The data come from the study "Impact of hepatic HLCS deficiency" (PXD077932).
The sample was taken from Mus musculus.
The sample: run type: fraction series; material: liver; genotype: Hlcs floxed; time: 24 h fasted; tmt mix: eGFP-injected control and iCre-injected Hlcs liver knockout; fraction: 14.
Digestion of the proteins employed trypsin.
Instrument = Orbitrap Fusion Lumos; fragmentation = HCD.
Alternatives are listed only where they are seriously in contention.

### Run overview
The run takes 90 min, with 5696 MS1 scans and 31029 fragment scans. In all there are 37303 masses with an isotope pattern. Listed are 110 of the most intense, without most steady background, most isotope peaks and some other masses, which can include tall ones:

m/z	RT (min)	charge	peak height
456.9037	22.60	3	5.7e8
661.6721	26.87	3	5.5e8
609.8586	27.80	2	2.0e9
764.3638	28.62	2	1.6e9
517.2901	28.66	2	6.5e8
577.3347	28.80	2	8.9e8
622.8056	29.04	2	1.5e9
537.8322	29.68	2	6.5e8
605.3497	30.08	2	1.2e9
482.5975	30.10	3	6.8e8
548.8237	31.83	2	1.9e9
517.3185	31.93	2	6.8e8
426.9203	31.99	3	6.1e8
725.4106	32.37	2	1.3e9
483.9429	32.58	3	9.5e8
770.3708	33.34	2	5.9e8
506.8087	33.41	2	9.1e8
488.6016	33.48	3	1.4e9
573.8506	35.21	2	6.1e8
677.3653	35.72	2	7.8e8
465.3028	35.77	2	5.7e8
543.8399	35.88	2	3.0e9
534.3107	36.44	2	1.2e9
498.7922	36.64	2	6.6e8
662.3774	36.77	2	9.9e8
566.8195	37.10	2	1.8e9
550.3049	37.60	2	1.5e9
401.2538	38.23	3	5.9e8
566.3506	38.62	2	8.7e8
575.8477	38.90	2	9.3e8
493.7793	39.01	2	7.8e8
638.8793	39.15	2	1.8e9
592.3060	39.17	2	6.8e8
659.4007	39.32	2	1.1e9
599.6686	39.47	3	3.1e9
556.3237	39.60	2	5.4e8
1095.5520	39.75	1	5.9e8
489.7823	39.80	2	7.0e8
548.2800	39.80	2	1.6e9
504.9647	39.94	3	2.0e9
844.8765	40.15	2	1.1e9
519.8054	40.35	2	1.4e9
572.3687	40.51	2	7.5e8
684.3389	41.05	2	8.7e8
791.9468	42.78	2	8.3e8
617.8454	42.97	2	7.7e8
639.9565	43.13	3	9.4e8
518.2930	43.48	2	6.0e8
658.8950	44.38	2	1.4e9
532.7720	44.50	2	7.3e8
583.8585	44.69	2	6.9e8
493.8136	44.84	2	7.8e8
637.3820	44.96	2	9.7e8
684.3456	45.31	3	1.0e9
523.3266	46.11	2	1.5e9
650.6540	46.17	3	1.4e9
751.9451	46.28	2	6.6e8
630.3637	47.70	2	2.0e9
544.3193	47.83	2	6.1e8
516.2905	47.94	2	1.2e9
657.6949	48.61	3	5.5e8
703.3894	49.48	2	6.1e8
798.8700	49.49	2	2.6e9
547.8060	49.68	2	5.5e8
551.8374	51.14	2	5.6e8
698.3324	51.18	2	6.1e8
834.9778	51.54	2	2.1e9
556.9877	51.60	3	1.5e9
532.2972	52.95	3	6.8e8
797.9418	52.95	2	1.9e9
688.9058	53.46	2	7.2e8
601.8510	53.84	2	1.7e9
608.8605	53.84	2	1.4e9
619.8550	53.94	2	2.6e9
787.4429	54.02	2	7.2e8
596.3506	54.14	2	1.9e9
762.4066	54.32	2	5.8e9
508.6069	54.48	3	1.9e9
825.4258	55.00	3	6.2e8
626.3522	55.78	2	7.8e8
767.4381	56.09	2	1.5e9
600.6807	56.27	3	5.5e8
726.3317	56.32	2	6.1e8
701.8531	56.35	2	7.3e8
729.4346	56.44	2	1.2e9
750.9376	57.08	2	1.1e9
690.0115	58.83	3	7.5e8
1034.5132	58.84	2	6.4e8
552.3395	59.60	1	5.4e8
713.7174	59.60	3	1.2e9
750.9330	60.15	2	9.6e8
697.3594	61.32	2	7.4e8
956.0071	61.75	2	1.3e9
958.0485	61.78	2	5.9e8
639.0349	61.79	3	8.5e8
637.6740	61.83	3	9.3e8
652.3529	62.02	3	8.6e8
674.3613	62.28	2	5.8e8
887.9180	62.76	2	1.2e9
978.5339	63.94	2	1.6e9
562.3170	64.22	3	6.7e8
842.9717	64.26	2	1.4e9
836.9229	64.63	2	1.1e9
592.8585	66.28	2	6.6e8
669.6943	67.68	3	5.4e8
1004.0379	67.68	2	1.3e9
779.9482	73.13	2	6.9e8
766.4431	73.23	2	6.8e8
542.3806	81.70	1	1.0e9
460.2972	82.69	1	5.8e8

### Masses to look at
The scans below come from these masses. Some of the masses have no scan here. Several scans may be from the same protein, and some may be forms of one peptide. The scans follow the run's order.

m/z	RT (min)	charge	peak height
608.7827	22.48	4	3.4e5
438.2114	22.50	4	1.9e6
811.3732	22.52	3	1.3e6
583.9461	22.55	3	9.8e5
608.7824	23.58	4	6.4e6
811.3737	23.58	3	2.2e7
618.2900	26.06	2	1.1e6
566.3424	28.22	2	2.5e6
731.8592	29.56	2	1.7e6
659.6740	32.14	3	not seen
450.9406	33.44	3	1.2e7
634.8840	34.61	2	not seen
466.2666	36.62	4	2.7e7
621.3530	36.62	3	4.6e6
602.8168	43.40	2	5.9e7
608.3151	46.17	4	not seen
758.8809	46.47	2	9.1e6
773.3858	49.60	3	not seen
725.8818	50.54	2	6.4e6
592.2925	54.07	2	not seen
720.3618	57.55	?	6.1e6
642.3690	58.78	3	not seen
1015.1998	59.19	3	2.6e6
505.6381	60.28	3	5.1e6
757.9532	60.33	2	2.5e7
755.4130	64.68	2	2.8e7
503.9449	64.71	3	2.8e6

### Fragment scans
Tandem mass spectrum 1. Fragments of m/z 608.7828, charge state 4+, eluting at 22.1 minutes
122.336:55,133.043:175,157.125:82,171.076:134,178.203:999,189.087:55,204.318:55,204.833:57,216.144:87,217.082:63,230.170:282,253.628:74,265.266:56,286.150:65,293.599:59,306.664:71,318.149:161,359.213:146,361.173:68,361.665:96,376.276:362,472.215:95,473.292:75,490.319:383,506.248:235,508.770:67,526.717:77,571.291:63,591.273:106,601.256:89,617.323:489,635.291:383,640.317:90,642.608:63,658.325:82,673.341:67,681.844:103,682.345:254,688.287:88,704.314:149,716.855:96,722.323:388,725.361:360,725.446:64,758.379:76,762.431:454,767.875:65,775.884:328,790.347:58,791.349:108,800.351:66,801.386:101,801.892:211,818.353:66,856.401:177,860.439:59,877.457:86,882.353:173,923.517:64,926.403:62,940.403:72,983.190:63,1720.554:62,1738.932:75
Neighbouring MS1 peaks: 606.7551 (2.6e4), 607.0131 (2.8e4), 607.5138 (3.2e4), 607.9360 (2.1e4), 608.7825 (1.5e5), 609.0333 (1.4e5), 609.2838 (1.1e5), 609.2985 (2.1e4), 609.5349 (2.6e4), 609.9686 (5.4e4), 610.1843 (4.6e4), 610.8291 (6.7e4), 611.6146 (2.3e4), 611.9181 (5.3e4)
Best hit: (+229.16)-EM(+15.99)ESC(+57.02)TSEAERDGSGANK(+229.16)
Estimated probability: 0.99
From: Proline dehydrogenase 1, mitochondrial (Prodh, Q9WU79)
Explained peaks: 133.04 Imm-C(cam) | 171.08 internal TS-H2O | 189.09 internal TS | 217.08 internal ES | 230.17 whole tag | 286.15 internal ER | 359.21 b1 | 376.28 y1 | 472.22 internal AERD | 473.29 y2-NH3 | 490.32 y2 | 506.25 b2 | 508.77 y8-NH3²⁺ | 571.29 b3-CH4SO | 617.32 y10²⁺ | 635.29 b3 | 658.33 b4-CH4SO | 681.84 y11²⁺ | 704.31 b4-H2O | 722.32 b4 | 725.36 y12²⁺ | 762.43 y6 | 775.88 y13²⁺ | 818.35 b5-CH4SO | 860.44 y7-NH3 | 877.46 y7 | 882.35 b5

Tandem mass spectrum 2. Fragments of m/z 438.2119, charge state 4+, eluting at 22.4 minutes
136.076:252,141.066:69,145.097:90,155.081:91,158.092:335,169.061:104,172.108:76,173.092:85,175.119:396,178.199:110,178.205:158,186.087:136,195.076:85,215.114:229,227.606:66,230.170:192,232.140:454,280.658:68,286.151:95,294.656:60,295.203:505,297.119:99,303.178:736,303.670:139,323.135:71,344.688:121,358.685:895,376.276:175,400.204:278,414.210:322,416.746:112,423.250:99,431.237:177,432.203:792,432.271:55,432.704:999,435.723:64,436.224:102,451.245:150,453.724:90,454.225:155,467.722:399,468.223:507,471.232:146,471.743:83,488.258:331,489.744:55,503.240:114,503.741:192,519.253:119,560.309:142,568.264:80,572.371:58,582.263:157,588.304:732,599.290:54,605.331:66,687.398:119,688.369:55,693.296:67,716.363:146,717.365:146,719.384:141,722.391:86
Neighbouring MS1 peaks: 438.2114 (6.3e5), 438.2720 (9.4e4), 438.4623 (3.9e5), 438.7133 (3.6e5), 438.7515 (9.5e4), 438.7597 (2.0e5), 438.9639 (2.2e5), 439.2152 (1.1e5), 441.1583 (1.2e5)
Best hit: RFFHQM(+15.99)AAEQGQAGR
Estimated probability: 0.99
From: Proline dehydrogenase 1, mitochondrial (Prodh, Q9WU79)
Explained peaks: 158.09 y1-NH3 | 175.12 y1 | 186.09 internal QG | 215.11 y2-NH3 | 232.14 y2 | 286.15 y3-NH3 | 294.66 b4²⁺ | 303.18 y3 | 358.69 b5²⁺ | 414.21 y4-NH3 | 423.25 a3 | 431.24 y4 | 432.20 b6²⁺ | 451.25 b3 | 467.72 b7²⁺ | 471.23 y5-NH3 | 488.26 y5 | 503.24 b8²⁺ | 560.31 a4 | 588.30 b4 | 599.29 y6-NH3 | 688.37 a5 | 716.36 b5

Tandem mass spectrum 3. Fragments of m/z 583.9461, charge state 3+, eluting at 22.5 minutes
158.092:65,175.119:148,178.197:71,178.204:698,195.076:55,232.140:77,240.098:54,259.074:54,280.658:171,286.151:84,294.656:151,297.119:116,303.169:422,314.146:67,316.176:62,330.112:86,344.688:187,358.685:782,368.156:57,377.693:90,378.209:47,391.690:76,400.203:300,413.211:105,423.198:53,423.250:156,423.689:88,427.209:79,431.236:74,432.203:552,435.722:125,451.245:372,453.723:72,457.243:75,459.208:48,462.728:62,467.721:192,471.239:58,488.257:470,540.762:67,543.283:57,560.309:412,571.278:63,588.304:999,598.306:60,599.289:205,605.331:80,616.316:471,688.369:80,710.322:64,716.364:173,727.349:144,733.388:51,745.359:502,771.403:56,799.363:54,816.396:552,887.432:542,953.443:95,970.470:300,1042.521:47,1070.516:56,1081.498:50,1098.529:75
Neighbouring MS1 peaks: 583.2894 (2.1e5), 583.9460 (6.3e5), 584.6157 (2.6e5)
Same neutral mass as scan 2, in a different charge state and at about the same time. The peaks in common include scan 2's b5, b5²⁺, b6²⁺, b7²⁺, y1, y2, y4 and y5.
Best hit: RFFHQM(+15.99)AAEQGQAGR
Estimated probability: 0.99
From: Proline dehydrogenase 1, mitochondrial (Prodh, Q9WU79)
Explained peaks: 158.09 y1-NH3 | 175.12 y1 | 232.14 y2 | 286.15 y3-NH3 | 294.66 b4²⁺ | 314.15 internal QGQ | 358.69 b5²⁺ | 423.20 b6-H2O²⁺ | 423.25 a3 | 423.69 b6-NH3²⁺ | 431.24 y4 | 432.20 b6²⁺ | 451.25 b3 | 459.21 b7-NH3²⁺ | 467.72 b7²⁺ | 488.26 y5 | 560.31 a4 | 571.28 b4-NH3 | 588.30 b4 | 599.29 y6-NH3 | 616.32 y6 | 688.37 a5 | 716.36 b5 | 727.35 y7-H2O | 745.36 y7 | 799.36 y8-NH3 | 816.40 y8 | 887.43 y9 | 970.47 y10-CH4SO | 1070.52 b9-CH4SO | 1098.53 y11-CH4SO

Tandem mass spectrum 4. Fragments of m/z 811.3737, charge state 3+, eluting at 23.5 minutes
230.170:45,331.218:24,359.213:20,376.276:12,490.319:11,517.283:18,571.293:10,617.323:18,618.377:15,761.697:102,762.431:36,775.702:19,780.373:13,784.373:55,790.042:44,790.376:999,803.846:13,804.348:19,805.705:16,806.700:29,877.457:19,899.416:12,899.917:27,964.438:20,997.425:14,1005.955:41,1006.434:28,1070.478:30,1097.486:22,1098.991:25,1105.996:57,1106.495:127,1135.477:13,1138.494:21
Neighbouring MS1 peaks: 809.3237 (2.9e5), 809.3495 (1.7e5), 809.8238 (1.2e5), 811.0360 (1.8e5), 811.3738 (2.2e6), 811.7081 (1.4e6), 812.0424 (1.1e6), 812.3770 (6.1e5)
The same neutral mass as scan 1, at another charge. The peaks in common include that scan's b1, y1, y2, y6, y7 and y10²⁺.
Best hit: (+229.16)-EM(+15.99)ESC(+57.02)TSEAERDGSGANK(+229.16)
Estimated probability: 0.90
From: Proline dehydrogenase 1, mitochondrial (Prodh, Q9WU79)
Explained peaks: 230.17 whole tag | 331.22 a1 | 359.21 b1 | 376.28 y1 | 490.32 y2 | 517.28 y8²⁺ | 571.29 b3-CH4SO | 617.32 y10²⁺ | 618.38 y4 | 762.43 y6 | 790.04 prec-CH4SO³⁺ | 805.71 prec-NH3³⁺ | 877.46 y7 | 899.42 y15²⁺ | 1006.43 b7-CH4SO | 1135.48 b8-CH4SO

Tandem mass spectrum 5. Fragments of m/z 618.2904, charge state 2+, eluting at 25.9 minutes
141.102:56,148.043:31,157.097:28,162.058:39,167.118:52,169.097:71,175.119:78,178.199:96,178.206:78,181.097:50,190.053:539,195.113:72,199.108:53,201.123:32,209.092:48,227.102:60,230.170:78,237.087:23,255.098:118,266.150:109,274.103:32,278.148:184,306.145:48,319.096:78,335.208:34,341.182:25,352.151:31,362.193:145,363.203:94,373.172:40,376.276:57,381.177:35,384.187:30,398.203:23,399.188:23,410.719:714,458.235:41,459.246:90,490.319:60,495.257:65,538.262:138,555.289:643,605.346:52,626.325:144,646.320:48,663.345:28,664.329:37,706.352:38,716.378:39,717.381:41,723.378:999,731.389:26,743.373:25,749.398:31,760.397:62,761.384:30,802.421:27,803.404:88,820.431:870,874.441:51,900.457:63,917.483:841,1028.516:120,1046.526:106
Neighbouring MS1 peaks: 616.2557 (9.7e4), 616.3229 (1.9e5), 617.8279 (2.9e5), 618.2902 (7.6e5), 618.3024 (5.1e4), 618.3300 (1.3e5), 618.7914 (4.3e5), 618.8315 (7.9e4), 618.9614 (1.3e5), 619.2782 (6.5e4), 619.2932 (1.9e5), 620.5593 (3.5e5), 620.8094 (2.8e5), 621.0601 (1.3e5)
Best hit: (+42.01)-M(+15.99)EPPPAPGPER
Estimated probability: 0.99
From: Lipid droplet-regulating VLDL assembly factor AUP1 (Aup1, P70295)
Explained peaks: 141.10 internal PA-CO | 162.06 a1 | 167.12 internal PP-CO | 169.10 internal PA | 175.12 y1 | 190.05 b1 | 195.11 internal PP | 199.11 internal EP-CO | 209.09 internal EP-H2O | 227.10 internal EP | 255.10 b2-CH4SO | 266.15 internal PPA | 278.15 y5²⁺ | 319.10 b2 | 352.15 b3-CH4SO | 362.19 y7²⁺ | 363.20 internal PPPA | 381.18 internal PGPE | 384.19 y3-NH3 | 410.72 y8²⁺ | 458.24 y4 | 459.25 y9²⁺ | 538.26 y5-NH3 | 555.29 y5 | 626.33 y6 | 706.35 y7-NH3 | 723.38 y7 | 802.42 y8-H2O | 803.40 y8-NH3 | 820.43 y8 | 900.46 y9-NH3 | 917.48 y9 | 1028.52 y10-H2O | 1046.53 y10

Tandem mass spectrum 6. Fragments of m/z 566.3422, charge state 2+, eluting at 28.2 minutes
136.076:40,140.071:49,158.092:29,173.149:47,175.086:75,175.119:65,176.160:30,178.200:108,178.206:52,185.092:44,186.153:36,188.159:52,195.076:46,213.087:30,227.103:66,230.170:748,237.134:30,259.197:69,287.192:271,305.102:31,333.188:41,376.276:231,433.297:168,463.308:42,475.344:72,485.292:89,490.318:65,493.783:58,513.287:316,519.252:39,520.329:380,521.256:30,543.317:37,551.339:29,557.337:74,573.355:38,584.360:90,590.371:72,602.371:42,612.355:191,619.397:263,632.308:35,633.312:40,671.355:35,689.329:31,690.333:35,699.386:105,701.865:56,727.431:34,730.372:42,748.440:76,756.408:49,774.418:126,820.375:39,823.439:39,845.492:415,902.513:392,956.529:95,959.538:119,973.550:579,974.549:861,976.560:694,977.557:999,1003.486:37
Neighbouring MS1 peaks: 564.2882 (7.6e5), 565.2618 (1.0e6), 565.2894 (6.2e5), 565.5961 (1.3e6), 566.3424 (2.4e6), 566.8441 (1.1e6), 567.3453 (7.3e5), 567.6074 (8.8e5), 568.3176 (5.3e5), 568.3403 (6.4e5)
Best hit: (+229.16)-GPEVSGK(+229.16)
Estimated probability: 0.99
From: REST corepressor 1 (Rcor1, Q8CFE3)
Explained peaks: 230.17 whole tag | 259.20 a1 | 287.19 b1 | 376.28 y1 | 433.30 y2 | 485.29 a3 | 513.29 b3 | 520.33 y3 | 557.34 prec-H2O²⁺ | 584.36 a4 | 602.37 y4-NH3 | 612.36 b4 | 619.40 y4 | 699.39 b5 | 748.44 y5 | 756.41 b6 | 845.49 y6
Likely co-fragmented peptide: (+229.16)-ESGEGEEEVADSAR (3+, m/z 565.26): 175.12 y1 | 333.19 y3 | 519.25 y5 | 632.31 b4 | 689.33 b5

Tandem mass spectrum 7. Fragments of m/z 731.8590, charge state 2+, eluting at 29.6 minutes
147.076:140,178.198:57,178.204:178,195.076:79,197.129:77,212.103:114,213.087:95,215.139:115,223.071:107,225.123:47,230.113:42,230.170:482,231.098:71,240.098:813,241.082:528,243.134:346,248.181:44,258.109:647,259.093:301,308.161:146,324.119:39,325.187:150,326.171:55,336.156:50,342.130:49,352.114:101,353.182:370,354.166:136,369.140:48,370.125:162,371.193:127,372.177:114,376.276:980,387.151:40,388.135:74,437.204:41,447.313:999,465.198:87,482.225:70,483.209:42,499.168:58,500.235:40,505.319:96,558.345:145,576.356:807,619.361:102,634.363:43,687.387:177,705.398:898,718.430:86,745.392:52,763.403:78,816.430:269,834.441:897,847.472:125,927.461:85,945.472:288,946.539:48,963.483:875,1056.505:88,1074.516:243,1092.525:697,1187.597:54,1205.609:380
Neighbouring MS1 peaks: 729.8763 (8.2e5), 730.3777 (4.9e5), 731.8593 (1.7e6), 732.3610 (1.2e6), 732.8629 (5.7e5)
Best hit: EQLEEEEEAK(+229.16)
Estimated probability: 0.99
From: Myosin-9 (Myh9, Q8VDD5)
Explained peaks: 215.14 internal LE-CO | 225.12 internal LE-H2O | 230.11 a2 | 230.17 whole tag | 231.10 internal EE-CO | 240.10 b2-H2O | 241.08 b2-NH3 | 243.13 internal LE | 258.11 b2 | 259.09 internal EE | 353.18 b3-H2O | 354.17 b3-NH3 | 370.13 internal EEE-H2O | 371.19 b3 | 372.18 internal LEE | 376.28 y1 | 388.14 internal EEE | 447.31 y2 | 482.23 b4-H2O | 483.21 b4-NH3 | 500.24 b4 | 558.35 y3-H2O | 576.36 y3 | 687.39 y4-H2O | 705.40 y4 | 816.43 y5-H2O | 834.44 y5 | 945.47 y6-H2O | 963.48 y6 | 1074.52 y7-H2O | 1092.53 y7 | 1187.60 y8-H2O | 1205.61 y8

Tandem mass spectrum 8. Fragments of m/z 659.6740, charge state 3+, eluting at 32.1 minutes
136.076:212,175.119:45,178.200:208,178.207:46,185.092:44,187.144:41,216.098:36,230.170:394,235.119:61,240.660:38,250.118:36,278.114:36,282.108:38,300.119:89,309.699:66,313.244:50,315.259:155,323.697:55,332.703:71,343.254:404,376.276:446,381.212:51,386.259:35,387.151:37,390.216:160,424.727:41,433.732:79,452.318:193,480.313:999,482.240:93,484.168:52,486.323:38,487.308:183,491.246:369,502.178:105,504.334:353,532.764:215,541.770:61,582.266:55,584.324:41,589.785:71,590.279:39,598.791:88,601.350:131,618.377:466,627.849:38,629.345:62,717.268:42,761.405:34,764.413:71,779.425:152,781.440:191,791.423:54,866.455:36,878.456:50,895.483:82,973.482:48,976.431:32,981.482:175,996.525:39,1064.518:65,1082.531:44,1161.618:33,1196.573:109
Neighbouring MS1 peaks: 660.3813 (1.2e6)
Best hit: (+229.16)-IHPSDSDTNYNQK(+229.16)
Estimated probability: 0.99
From: Ig heavy chain V region 102 (P01750)
Explained peaks: 136.08 Imm-Y | 185.09 internal PS | 216.10 internal TN | 230.17 whole tag | 235.12 internal HP | 240.66 b2²⁺ | 250.12 internal NY-CO | 278.11 internal NY | 282.11 internal PSD-H2O | 300.12 internal PSD | 315.26 a1 | 323.70 b4-H2O²⁺ | 332.70 b4²⁺ | 343.25 b1 | 376.28 y1 | 381.21 b5-H2O²⁺ | 387.15 internal PSDS | 390.22 b5²⁺ | 424.73 b6-H2O²⁺ | 433.73 b6²⁺ | 452.32 a2 | 480.31 b2 | 482.24 b7-H2O²⁺ | 486.32 y2-H2O | 487.31 y2-NH3 | 491.25 b7²⁺ | 502.18 internal PSDSD | 504.33 y2 | 532.76 b8-H2O²⁺ | 541.77 b8²⁺ | 589.79 b9-H2O²⁺ | 590.28 b9-NH3²⁺ | 598.79 b9²⁺ | 601.35 y3-NH3 | 618.38 y3 | 764.41 y4-NH3 | 779.43 b5 | 781.44 y4 | 866.46 b6 | 878.46 y5-NH3 | 895.48 y5 | 981.48 b7 | 996.53 y6 | 1064.52 b8-H2O | 1082.53 b8 | 1196.57 b9

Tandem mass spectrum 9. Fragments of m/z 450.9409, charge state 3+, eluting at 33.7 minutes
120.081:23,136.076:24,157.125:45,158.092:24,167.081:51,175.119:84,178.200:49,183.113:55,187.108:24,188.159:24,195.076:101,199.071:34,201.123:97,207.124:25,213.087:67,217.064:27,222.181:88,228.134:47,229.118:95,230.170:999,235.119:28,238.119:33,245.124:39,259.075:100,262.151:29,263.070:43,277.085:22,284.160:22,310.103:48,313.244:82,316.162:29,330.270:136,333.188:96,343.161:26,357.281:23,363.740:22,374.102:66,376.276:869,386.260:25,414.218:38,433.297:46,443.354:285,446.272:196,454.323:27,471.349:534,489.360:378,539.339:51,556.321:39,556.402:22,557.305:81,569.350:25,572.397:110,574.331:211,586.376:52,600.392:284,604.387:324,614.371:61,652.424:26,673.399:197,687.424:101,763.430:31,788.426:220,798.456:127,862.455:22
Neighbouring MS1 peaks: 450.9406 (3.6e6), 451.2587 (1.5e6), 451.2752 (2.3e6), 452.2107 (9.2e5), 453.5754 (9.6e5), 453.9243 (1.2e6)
Best hit: K(+229.16)LEM(+15.99)DLK(+229.16)
Estimated probability: 0.70
Lower-ranked matches: something unlisted, probability 0.30
From: Myosin-9 (Myh9, Q8VDD5), if the peptide is right
Explained peaks: 201.12 internal DL-CO | 229.12 internal DL | 230.17 whole tag | 259.08 internal EM(+15.99)-H2O | 263.07 internal M(+15.99)D | 277.09 internal EM(+15.99) | 330.27 a1 | 376.28 y1 | 443.35 a2 | 454.32 b2-NH3 | 471.35 b2 | 489.36 y2 | 572.40 a3 | 586.38 y3-H2O | 600.39 b3 | 604.39 y3 | 687.42 y4-CH4SO | 798.46 b5-CH4SO | 862.46 b5

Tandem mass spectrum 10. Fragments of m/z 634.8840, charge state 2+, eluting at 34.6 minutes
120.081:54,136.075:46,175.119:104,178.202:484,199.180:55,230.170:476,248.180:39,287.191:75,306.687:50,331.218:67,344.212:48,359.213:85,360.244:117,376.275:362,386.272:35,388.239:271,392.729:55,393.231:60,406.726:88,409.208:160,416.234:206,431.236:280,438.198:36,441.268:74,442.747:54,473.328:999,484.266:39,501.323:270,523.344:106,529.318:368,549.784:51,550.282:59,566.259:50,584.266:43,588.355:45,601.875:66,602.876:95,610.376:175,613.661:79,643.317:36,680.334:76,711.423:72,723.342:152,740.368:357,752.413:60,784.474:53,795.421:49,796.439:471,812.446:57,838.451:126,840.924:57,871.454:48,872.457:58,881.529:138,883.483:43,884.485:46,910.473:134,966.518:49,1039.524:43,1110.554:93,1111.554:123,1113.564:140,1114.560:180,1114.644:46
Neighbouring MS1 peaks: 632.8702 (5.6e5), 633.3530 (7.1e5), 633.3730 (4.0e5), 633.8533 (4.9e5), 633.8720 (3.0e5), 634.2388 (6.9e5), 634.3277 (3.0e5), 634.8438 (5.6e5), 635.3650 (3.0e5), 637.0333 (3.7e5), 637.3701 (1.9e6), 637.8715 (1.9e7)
Best hit: (+229.16)-GTPPVDPK(+229.16)
Estimated probability: 0.99
From: Protein PRRC2A (Prrc2a, Q7TSC1)
Explained peaks: 230.17 whole tag | 287.19 b1 | 344.21 y4²⁺ | 360.24 a2 | 376.28 y1 | 388.24 b2 | 409.21 internal PPVD | 441.27 y6²⁺ | 473.33 y2 | 588.36 y3 | 784.47 y5 | 796.44 b6 | 881.53 y6

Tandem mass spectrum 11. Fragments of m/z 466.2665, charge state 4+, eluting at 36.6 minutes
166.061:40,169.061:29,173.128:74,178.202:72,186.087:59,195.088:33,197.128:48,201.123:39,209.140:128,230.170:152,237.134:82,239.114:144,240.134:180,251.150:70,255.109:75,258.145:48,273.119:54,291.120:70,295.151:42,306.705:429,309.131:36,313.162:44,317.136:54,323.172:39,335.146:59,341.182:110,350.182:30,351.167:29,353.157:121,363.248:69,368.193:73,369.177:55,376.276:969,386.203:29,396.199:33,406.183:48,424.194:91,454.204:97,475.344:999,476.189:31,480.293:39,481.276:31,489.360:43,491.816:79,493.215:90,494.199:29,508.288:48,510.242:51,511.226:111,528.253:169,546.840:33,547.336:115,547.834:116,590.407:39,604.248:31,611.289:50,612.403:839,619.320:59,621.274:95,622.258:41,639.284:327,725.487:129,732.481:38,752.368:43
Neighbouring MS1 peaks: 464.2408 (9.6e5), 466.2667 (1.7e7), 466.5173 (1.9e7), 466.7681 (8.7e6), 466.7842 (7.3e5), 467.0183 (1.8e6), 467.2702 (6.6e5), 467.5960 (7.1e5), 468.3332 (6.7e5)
Best hit: NTHTGQVRGSLVHVK(+229.16)
Estimated probability: 0.85
Lower-ranked matches: something unlisted, probability 0.15
From: Pyrethroid hydrolase Ces2e (Ces2e, Q8BK48)
Explained peaks: 173.13 internal SL-CO | 186.09 internal GQ | 201.12 internal SL | 209.14 internal VH-CO | 230.17 whole tag | 237.13 internal VH | 239.11 internal TH | 240.13 internal GSL-H2O | 258.15 internal GSL | 306.71 y3²⁺ | 335.15 b3-H2O | 353.16 b3 | 376.28 y1 | 386.20 internal TGQV | 424.19 internal HTGQ | 454.20 b4 | 475.34 y2 | 493.22 b5-H2O | 494.20 b5-NH3 | 511.23 b5 | 611.29 a6 | 612.40 y3 | 621.27 b6-H2O | 622.26 b6-NH3 | 639.28 b6

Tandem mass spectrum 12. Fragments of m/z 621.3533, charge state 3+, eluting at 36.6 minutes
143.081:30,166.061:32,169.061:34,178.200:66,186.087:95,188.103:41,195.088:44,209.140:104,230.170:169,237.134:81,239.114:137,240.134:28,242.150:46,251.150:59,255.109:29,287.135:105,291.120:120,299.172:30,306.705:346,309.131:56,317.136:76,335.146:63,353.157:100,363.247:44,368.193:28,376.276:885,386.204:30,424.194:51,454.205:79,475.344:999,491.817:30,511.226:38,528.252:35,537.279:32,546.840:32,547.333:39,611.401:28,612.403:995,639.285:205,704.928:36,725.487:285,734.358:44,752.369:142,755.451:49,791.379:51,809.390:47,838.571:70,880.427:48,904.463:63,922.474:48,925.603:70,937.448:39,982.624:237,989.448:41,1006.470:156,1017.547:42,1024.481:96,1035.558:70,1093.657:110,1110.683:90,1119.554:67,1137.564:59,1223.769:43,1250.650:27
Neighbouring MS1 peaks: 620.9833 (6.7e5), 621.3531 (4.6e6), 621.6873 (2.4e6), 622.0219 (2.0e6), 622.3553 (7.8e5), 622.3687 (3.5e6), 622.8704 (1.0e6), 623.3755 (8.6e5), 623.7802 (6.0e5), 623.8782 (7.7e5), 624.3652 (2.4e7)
Same neutral mass as scan 11, in a different charge state and at about the same time. The peaks in common include that scan's b3, b4, b5, b6, y1, y2, y3 and y3²⁺.
Best hit: NTHTGQVRGSLVHVK(+229.16)
Estimated probability: 0.75
Lower-ranked matches: NTHTGQVRGSVLHVK(+229.16), probability 0.15
The order of two neighbouring residues is in doubt.
From: Pyrethroid hydrolase Ces2e (Ces2e, Q8BK48), if the peptide is right
Explained peaks for the first candidate: 186.09 internal GQ | 188.10 a2 | 209.14 internal VH-CO | 230.17 whole tag | 237.13 internal VH | 239.11 internal TH | 287.14 internal TGQ | 306.71 y3²⁺ | 335.15 b3-H2O | 353.16 b3 | 376.28 y1 | 386.20 internal TGQV | 424.19 internal HTGQ | 454.21 b4 | 475.34 y2 | 511.23 b5 | 612.40 y3 | 639.29 b6 | 704.93 y11²⁺ | 755.45 y12²⁺ | 1223.77 y9 | 1250.65 b12

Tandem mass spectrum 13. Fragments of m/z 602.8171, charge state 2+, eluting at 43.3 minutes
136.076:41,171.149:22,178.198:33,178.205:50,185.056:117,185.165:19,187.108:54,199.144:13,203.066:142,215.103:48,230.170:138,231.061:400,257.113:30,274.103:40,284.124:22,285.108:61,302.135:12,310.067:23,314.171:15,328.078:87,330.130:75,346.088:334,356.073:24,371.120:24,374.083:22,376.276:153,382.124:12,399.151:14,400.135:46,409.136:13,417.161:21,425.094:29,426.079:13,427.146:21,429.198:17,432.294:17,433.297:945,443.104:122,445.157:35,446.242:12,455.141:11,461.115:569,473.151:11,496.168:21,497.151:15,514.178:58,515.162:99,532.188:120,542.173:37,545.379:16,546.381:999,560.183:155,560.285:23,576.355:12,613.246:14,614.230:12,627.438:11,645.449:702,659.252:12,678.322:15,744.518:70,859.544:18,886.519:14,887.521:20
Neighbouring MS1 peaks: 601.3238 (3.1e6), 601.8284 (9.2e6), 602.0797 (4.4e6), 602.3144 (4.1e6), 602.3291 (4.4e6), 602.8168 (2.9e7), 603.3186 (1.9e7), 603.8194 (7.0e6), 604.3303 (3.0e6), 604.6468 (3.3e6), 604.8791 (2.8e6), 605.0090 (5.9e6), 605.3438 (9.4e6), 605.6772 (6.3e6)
Best hit: DDDDVVIGK(+229.16)
Estimated probability: 0.99
From: Actin-related protein 2/3 complex subunit 2 (Arpc2, Q9CVB6)
Explained peaks: 171.15 internal VV-CO | 187.11 internal DV-CO | 199.14 internal VV | 203.07 a2 | 215.10 internal DV | 230.17 whole tag | 231.06 b2 | 314.17 internal DVV | 328.08 b3-H2O | 330.13 internal DDV | 346.09 b3 | 376.28 y1 | 429.20 internal DDVV | 433.30 y2 | 443.10 b4-H2O | 445.16 internal DDDV | 461.12 b4 | 532.19 a5 | 542.17 b5-H2O | 546.38 y3 | 560.18 b5 | 627.44 y4-H2O | 645.45 y4 | 659.25 b6 | 744.52 y5 | 859.54 y6

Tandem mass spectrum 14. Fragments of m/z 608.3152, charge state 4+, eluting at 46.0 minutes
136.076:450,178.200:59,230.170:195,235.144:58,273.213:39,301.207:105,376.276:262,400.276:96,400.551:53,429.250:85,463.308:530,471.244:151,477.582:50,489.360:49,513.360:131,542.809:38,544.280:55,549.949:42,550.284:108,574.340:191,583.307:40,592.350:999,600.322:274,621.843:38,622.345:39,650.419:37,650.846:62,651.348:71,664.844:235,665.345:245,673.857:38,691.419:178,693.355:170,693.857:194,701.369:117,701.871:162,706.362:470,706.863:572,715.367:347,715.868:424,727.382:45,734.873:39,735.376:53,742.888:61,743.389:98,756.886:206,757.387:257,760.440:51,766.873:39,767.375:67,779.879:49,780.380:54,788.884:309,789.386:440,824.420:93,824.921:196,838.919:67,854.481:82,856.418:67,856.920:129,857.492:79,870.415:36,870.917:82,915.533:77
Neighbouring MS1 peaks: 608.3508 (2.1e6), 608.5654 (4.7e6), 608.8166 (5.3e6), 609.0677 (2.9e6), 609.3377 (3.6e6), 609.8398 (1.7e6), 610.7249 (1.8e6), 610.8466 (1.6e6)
Best hit: (+229.16)-AVIHYRDDETM(+15.99)YVESK(+229.16)
Estimated probability: 0.99
From: Actin-related protein 2/3 complex subunit 2 (Arpc2, Q9CVB6)
Explained peaks: 136.08 Imm-Y | 230.17 whole tag | 273.21 a1 | 301.21 b1 | 376.28 y1 | 400.28 b2 | 400.55 b8³⁺ | 463.31 y2 | 513.36 b3 | 542.81 b7²⁺ | 574.34 y3-H2O | 592.35 y3 | 600.32 b8²⁺ | 650.42 b4 | 664.84 b9²⁺ | 665.35 b9²⁺ M+1 | 691.42 y4 | 706.36 b10-H2O²⁺ | 706.86 b10-H2O²⁺ M+1 | 715.37 b10²⁺ | 715.87 b10²⁺ M+1 | 779.88 b11-H2O²⁺ | 780.38 b11-H2O²⁺ M+1 | 788.88 b11²⁺ | 789.39 b11²⁺ M+1 | 854.48 y5 | 870.42 b12²⁺

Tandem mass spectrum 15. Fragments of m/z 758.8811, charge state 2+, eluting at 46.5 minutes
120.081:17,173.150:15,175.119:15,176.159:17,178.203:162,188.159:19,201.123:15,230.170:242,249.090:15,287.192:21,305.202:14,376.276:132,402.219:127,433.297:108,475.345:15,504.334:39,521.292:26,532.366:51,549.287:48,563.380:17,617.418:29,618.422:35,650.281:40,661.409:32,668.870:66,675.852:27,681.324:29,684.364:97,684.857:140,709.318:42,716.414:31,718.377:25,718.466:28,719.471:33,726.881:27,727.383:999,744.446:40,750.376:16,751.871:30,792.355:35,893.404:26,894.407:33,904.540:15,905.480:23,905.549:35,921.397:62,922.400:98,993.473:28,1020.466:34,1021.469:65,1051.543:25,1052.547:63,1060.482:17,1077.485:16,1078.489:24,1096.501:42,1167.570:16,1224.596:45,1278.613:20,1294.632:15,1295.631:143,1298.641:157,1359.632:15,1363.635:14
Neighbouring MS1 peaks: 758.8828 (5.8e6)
Best hit: (+229.16)-GDFC(+57.02)M(+15.99)EVGK(+229.16)
Estimated probability: 0.99
From: Nucleoside diphosphate kinase 3 (Nme3, Q9WV85)
Explained peaks: 120.08 Imm-F | 230.17 whole tag | 287.19 b1 | 376.28 y1 | 402.22 b2 | 433.30 y2 | 521.29 a3 | 532.37 y3 | 549.29 b3 | 661.41 y4 | 681.32 a4 | 709.32 b4 | 726.88 prec-CH4SO²⁺ | 744.45 y5-CH4SO | 792.36 b5-CH4SO | 921.40 b6-CH4SO | 1020.47 b7-CH4SO | 1051.54 y7-CH4SO | 1077.49 b8-CH4SO

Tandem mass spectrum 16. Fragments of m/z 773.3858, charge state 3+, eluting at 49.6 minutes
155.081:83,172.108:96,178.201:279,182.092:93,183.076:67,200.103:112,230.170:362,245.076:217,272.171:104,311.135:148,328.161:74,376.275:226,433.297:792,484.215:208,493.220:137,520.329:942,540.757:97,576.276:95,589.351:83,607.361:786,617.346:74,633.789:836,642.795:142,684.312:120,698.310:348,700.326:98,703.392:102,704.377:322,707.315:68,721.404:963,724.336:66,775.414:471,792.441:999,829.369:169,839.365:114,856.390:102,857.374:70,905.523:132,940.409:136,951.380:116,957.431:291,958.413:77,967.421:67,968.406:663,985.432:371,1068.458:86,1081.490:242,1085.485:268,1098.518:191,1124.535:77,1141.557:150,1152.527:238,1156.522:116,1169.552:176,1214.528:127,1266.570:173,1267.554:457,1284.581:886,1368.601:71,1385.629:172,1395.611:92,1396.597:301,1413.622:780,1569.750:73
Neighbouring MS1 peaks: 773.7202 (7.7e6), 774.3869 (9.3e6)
Best hit: QAQQERDELADEIANSSGK(+229.16)
Estimated probability: 0.99
From: Myosin-9 (Myh9, Q8VDD5)
Explained peaks: 172.11 a2 | 182.09 b2-H2O | 183.08 b2-NH3 | 200.10 b2 | 230.17 whole tag | 245.08 internal DE | 311.14 b3-NH3 | 328.16 b3 | 376.28 y1 | 433.30 y2 | 484.22 b8-H2O²⁺ | 493.22 b8²⁺ | 520.33 y3 | 540.76 b9-H2O²⁺ | 576.28 b10-H2O²⁺ | 589.35 y4-H2O | 607.36 y4 | 633.79 b11-H2O²⁺ | 642.80 b11²⁺ | 698.31 b12-H2O²⁺ | 703.39 y5-H2O | 704.38 y5-NH3 | 707.32 b12²⁺ | 721.40 y5 | 724.34 b6-NH3 | 775.41 y6-NH3 | 792.44 y6 | 839.37 b7-NH3 | 856.39 b7 | 905.52 y7 | 967.42 b8-H2O | 968.41 b8-NH3 | 985.43 b8 | 1081.49 b9-NH3 | 1098.52 b9 | 1141.56 a10 | 1152.53 b10-NH3 | 1169.55 b10 | 1266.57 b11-H2O | 1267.55 b11-NH3 | 1284.58 b11 | 1385.63 a12 | 1395.61 b12-H2O | 1396.60 b12-NH3 | 1413.62 b12

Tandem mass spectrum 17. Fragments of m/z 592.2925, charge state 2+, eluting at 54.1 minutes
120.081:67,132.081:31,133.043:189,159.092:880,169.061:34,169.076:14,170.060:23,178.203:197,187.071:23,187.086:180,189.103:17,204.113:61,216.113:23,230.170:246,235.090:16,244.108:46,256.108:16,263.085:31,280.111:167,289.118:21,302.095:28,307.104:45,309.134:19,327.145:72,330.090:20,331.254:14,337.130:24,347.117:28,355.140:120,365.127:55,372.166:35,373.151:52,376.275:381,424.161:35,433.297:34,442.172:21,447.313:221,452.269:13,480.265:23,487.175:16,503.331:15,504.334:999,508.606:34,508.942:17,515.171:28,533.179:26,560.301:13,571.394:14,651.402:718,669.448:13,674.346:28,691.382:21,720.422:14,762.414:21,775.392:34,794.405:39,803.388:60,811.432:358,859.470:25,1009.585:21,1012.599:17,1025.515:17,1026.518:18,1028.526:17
Best hit: EGWC(+57.02)FGAK(+229.16)
Estimated probability: 0.99
From: Proline dehydrogenase 1, mitochondrial (Prodh, Q9WU79)
Explained peaks: 120.08 Imm-F | 133.04 Imm-C(cam) | 159.09 Imm-W | 169.06 b2-H2O | 187.07 b2 | 216.11 internal GW-CO | 230.17 whole tag | 244.11 internal GW | 347.12 internal WC(+57.02) | 355.14 b3-H2O | 365.13 internal C(+57.02)FG | 373.15 b3 | 376.28 y1 | 447.31 y2 | 504.33 y3 | 515.17 b4-H2O | 533.18 b4 | 651.40 y4 | 794.41 y5-NH3 | 811.43 y5

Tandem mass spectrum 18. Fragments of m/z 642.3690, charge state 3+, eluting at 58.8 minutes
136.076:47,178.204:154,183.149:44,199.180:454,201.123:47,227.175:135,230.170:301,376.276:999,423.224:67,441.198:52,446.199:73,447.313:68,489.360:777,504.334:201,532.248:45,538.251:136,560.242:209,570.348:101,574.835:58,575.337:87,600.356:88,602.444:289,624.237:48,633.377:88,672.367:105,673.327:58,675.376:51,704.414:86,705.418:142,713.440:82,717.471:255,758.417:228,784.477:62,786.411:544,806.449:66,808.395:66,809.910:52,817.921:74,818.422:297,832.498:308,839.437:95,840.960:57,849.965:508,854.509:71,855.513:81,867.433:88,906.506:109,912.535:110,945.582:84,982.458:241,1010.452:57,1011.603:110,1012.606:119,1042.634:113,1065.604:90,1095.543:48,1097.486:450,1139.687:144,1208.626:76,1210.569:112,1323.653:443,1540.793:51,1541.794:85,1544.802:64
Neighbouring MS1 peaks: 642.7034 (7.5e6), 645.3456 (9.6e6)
Best hit: LLSSDRNPPIDDLIK(+229.16)
Estimated probability: 0.99
From: Importin subunit alpha-4 (Kpna3, O35344) (or a close relative)
Explained peaks: 199.18 a2 | 201.12 internal LS | 227.18 b2 | 230.17 whole tag | 376.28 y1 | 423.22 internal PPID | 441.20 internal PIDD | 446.20 internal SSDR | 489.36 y2 | 538.25 internal PPIDD | 570.35 y8²⁺ | 602.44 y3 | 672.37 b6 | 705.42 y10²⁺ | 717.47 y4 | 758.42 a7 | 786.41 b7 | 806.45 y12²⁺ | 832.50 y5 | 840.96 y13-H2O²⁺ | 849.97 y13²⁺ | 906.51 y14²⁺ | 945.58 y6 | 1042.63 y7 | 1139.69 y8 | 1208.63 b11 | 1323.65 b12

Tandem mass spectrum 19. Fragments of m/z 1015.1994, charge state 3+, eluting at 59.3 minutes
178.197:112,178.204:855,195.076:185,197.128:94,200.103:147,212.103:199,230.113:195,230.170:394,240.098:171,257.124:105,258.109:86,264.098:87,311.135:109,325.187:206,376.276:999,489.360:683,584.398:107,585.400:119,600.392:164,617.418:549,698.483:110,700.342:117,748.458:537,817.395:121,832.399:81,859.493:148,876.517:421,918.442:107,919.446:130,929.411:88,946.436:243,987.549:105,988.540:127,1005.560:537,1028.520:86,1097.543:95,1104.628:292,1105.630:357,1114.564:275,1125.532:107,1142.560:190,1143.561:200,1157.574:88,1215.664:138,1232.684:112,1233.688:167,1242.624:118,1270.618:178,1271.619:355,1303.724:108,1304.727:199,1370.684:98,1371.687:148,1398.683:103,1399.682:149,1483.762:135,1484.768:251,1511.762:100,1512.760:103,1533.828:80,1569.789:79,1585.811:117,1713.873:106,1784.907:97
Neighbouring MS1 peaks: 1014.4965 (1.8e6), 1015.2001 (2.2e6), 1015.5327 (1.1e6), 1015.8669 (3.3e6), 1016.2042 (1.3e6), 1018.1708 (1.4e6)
Best hit: NPSTNFREPVQQLTQAQVEQMQLK(+229.16)
Estimated probability: 0.99
From: Spermidine synthase (Srm, Q64674)
Explained peaks: 195.08 b2-NH3 | 197.13 internal PV | 200.10 internal QA | 212.10 b2 | 230.11 internal TQ | 230.17 whole tag | 240.10 internal EQ-H2O | 257.12 internal QQ | 258.11 internal EQ | 325.19 internal PVQ | 376.28 y1 | 489.36 y2 | 600.39 y3-NH3 | 617.42 y3 | 748.46 y4 | 817.40 b7 | 859.49 y5-NH3 | 876.52 y5 | 918.44 a8 | 929.41 b8-NH3 | 946.44 b8 | 987.55 y6-H2O | 988.54 y6-NH3 | 1005.56 y6 | 1104.63 y7 | 1105.63 y7 M+1 | 1114.56 a10 | 1125.53 b10-NH3 | 1142.56 b10 | 1143.56 b10 M+1 | 1215.66 y8-NH3 | 1232.68 y8 | 1233.69 y8 M+1 | 1242.62 a11 | 1270.62 b11 | 1303.72 y9 | 1370.68 a12 | 1371.69 a12 M+1 | 1398.68 b12 | 1399.68 b12 M+1 | 1483.76 a13 | 1511.76 b13 | 1512.76 b13 M+1

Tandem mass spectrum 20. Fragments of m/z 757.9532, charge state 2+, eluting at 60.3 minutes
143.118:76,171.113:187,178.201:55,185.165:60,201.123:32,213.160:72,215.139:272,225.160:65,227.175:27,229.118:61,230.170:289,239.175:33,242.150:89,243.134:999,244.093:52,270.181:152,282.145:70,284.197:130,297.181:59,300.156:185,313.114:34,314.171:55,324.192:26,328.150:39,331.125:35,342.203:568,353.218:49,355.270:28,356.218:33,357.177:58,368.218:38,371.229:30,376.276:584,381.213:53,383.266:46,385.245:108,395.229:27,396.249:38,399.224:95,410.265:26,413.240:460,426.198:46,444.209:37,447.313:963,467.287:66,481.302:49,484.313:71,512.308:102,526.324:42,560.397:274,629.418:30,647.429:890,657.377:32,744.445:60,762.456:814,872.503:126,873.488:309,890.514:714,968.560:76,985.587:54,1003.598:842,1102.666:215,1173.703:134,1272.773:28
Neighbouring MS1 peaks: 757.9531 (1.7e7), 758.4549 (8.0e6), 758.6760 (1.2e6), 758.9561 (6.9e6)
Best hit: LEVAVLQDSIAK(+229.16)
Estimated probability: 0.99
From: Proline dehydrogenase 1, mitochondrial (Prodh, Q9WU79)
Explained peaks: 143.12 internal VA-CO | 171.11 internal VA | 185.17 internal VL-CO | 201.12 internal SI | 213.16 internal VL | 215.14 a2 | 229.12 internal EV | 230.17 whole tag | 242.15 internal LQ | 243.13 b2 | 244.09 internal QD | 270.18 internal VAV | 282.15 internal EVA-H2O | 284.20 internal AVL | 300.16 internal EVA | 313.11 internal QDS-H2O | 324.19 b3-H2O | 331.13 internal QDS | 342.20 b3 | 357.18 internal LQD | 376.28 y1 | 383.27 internal VAVL | 385.25 a4 | 395.23 b4-H2O | 399.22 internal EVAV | 413.24 b4 | 444.21 internal LQDS | 447.31 y2 | 484.31 a5 | 512.31 b5 | 560.40 y3 | 629.42 y4-H2O | 647.43 y4 | 744.45 y5-H2O | 762.46 y5 | 872.50 y6-H2O | 873.49 y6-NH3 | 890.51 y6 | 985.59 y7-H2O | 1003.60 y7 | 1102.67 y8 | 1173.70 y9 | 1272.77 y10

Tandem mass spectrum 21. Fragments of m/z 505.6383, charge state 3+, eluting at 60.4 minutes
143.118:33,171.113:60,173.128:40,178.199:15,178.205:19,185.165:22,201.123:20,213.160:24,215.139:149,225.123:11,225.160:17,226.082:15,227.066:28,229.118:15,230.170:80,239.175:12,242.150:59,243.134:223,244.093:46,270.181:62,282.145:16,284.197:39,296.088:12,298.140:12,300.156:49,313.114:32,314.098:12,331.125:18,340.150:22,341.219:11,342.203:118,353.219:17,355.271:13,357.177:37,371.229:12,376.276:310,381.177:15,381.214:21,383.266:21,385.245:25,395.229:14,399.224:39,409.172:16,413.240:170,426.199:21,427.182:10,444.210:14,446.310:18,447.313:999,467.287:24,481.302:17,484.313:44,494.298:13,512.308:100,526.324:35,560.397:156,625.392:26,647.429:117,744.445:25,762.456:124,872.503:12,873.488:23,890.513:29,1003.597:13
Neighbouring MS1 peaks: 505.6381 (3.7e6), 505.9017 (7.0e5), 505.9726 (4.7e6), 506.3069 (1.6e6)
Same neutral mass as scan 20, at another charge and at about the same time. Recurring here: scan 20's b5, y1, y2, y3, y4, y5, y6 and y7.
Best hit: LEVAVLQDSIAK(+229.16)
Estimated probability: 0.99
From: Proline dehydrogenase 1, mitochondrial (Prodh, Q9WU79)
Explained peaks: 143.12 internal VA-CO | 171.11 internal VA | 173.13 internal SI-CO | 185.17 internal VL-CO | 201.12 internal SI | 213.16 internal VL | 215.14 a2 | 225.12 b2-H2O | 229.12 internal EV | 230.17 whole tag | 242.15 internal LQ | 243.13 b2 | 244.09 internal QD | 270.18 internal VAV | 282.15 internal EVA-H2O | 284.20 internal AVL | 300.16 internal EVA | 313.11 internal QDS-H2O | 331.13 internal QDS | 341.22 internal VLQ | 342.20 b3 | 357.18 internal LQD | 376.28 y1 | 383.27 internal VAVL | 385.25 a4 | 395.23 b4-H2O | 399.22 internal EVAV | 413.24 b4 | 444.21 internal LQDS | 447.31 y2 | 484.31 a5 | 494.30 b5-H2O | 512.31 b5 | 560.40 y3 | 625.39 b6 | 647.43 y4 | 744.45 y5-H2O | 762.46 y5 | 872.50 y6-H2O | 873.49 y6-NH3 | 890.51 y6 | 1003.60 y7

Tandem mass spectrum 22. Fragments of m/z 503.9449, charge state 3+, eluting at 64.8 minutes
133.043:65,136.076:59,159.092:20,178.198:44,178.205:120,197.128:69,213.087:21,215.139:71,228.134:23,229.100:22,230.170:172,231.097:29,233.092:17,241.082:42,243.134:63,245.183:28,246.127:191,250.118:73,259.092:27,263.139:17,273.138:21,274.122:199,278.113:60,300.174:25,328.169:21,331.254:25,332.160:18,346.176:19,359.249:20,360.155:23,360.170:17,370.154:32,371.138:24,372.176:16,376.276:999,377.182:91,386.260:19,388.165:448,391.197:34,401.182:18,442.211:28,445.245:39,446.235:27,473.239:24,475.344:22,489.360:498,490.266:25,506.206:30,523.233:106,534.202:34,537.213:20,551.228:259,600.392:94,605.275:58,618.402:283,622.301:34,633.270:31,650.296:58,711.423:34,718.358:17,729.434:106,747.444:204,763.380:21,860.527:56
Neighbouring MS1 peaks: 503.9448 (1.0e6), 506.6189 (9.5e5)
Best hit: C(+57.02)LNYVLEELK(+229.16)
Estimated probability: 0.99
From: Proline dehydrogenase 1, mitochondrial (Prodh, Q9WU79)
Explained peaks: 133.04 a1 | 136.08 Imm-Y | 215.14 internal LE-CO | 228.13 internal LN | 230.17 whole tag | 231.10 internal EE-CO | 241.08 internal EE-H2O | 243.13 internal LE | 245.18 y2²⁺ | 246.13 a2 | 250.12 internal NY-CO | 259.09 internal EE | 263.14 internal YV | 274.12 b2 | 278.11 internal NY | 359.25 y1-NH3 | 360.17 a3 | 370.15 b3-H2O | 371.14 b3-NH3 | 372.18 internal LEE | 376.28 y1 | 377.18 internal NYV | 388.17 b3 | 391.20 internal LNY | 489.36 y2 | 490.27 internal LNYV | 523.23 a4 | 534.20 b4-NH3 | 551.23 b4 | 600.39 y3-H2O | 618.40 y3 | 622.30 a5 | 633.27 b5-NH3 | 650.30 b5 | 729.43 y4-H2O | 747.44 y4 | 763.38 b6 | 860.53 y5

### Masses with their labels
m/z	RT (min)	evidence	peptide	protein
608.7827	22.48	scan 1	(+229.16)-EM(+15.99)ESC(+57.02)TSEAERDGSGANK(+229.16)	Prodh
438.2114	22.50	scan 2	RFFHQM(+15.99)AAEQGQAGR	Prodh
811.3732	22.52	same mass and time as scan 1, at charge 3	(+229.16)-EM(+15.99)ESC(+57.02)TSEAERDGSGANK(+229.16)	Prodh
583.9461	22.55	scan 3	RFFHQM(+15.99)AAEQGQAGR	Prodh
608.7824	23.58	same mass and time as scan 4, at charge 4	(+229.16)-EM(+15.99)ESC(+57.02)TSEAERDGSGANK(+229.16)	Prodh
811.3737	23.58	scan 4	(+229.16)-EM(+15.99)ESC(+57.02)TSEAERDGSGANK(+229.16)	Prodh
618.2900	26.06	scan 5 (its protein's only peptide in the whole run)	(+42.01)-M(+15.99)EPPPAPGPER	Aup1 (rests on one peptide)
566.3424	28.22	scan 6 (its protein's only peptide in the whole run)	(+229.16)-GPEVSGK(+229.16)	Rcor1 (rests on one peptide)
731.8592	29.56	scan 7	EQLEEEEEAK(+229.16)	Myh9
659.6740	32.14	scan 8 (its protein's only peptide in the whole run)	(+229.16)-IHPSDSDTNYNQK(+229.16)	Ig heavy chain V region 102 (P01750) (rests on one peptide)
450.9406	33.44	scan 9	K(+229.16)LEM(+15.99)DLK(+229.16) (uncertain)	Myh9, if the peptide is right
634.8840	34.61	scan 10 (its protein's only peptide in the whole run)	(+229.16)-GTPPVDPK(+229.16)	Prrc2a (rests on one peptide)
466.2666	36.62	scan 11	NTHTGQVRGSLVHVK(+229.16)	Ces2e
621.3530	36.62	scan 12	NTHTGQVRGSLVHVK(+229.16) (uncertain)	Ces2e, if the peptide is right
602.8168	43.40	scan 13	DDDDVVIGK(+229.16)	Arpc2
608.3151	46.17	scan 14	(+229.16)-AVIHYRDDETM(+15.99)YVESK(+229.16)	Arpc2
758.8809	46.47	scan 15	(+229.16)-GDFC(+57.02)M(+15.99)EVGK(+229.16)	Nme3
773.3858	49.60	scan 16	QAQQERDELADEIANSSGK(+229.16)	Myh9
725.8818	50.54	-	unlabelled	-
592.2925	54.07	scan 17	EGWC(+57.02)FGAK(+229.16)	Prodh
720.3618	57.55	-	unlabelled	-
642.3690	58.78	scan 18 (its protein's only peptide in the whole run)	LLSSDRNPPIDDLIK(+229.16)	Kpna3 (or a close relative) (rests on one peptide)
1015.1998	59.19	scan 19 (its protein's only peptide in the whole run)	NPSTNFREPVQQLTQAQVEQMQLK(+229.16)	Srm (rests on one peptide)
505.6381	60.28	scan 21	LEVAVLQDSIAK(+229.16)	Prodh
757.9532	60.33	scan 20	LEVAVLQDSIAK(+229.16)	Prodh
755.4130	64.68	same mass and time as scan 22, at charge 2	C(+57.02)LNYVLEELK(+229.16)	Prodh
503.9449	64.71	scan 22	C(+57.02)LNYVLEELK(+229.16)	Prodh

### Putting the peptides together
- Scans 1, 2, 3, 4, 17, 20, 21 and 22: 5 peptides of Proline dehydrogenase 1, mitochondrial (Prodh, Q9WU79). These scans cover residues 158-175, 255-269, 276-287, 432-439 and 476-485 of its 599 residues.
- Scans 7 and 16: 2 peptides of Myosin-9 (Myh9, Q8VDD5). These scans cover residues 1343-1352 and 1698-1716 of its 1960 residues. Scan 9 may belong here too.
- Scans 13 and 14: 2 peptides of Actin-related protein 2/3 complex subunit 2 (Arpc2, Q9CVB6). These scans cover residues 142-157 and 171-179 of its 300 residues.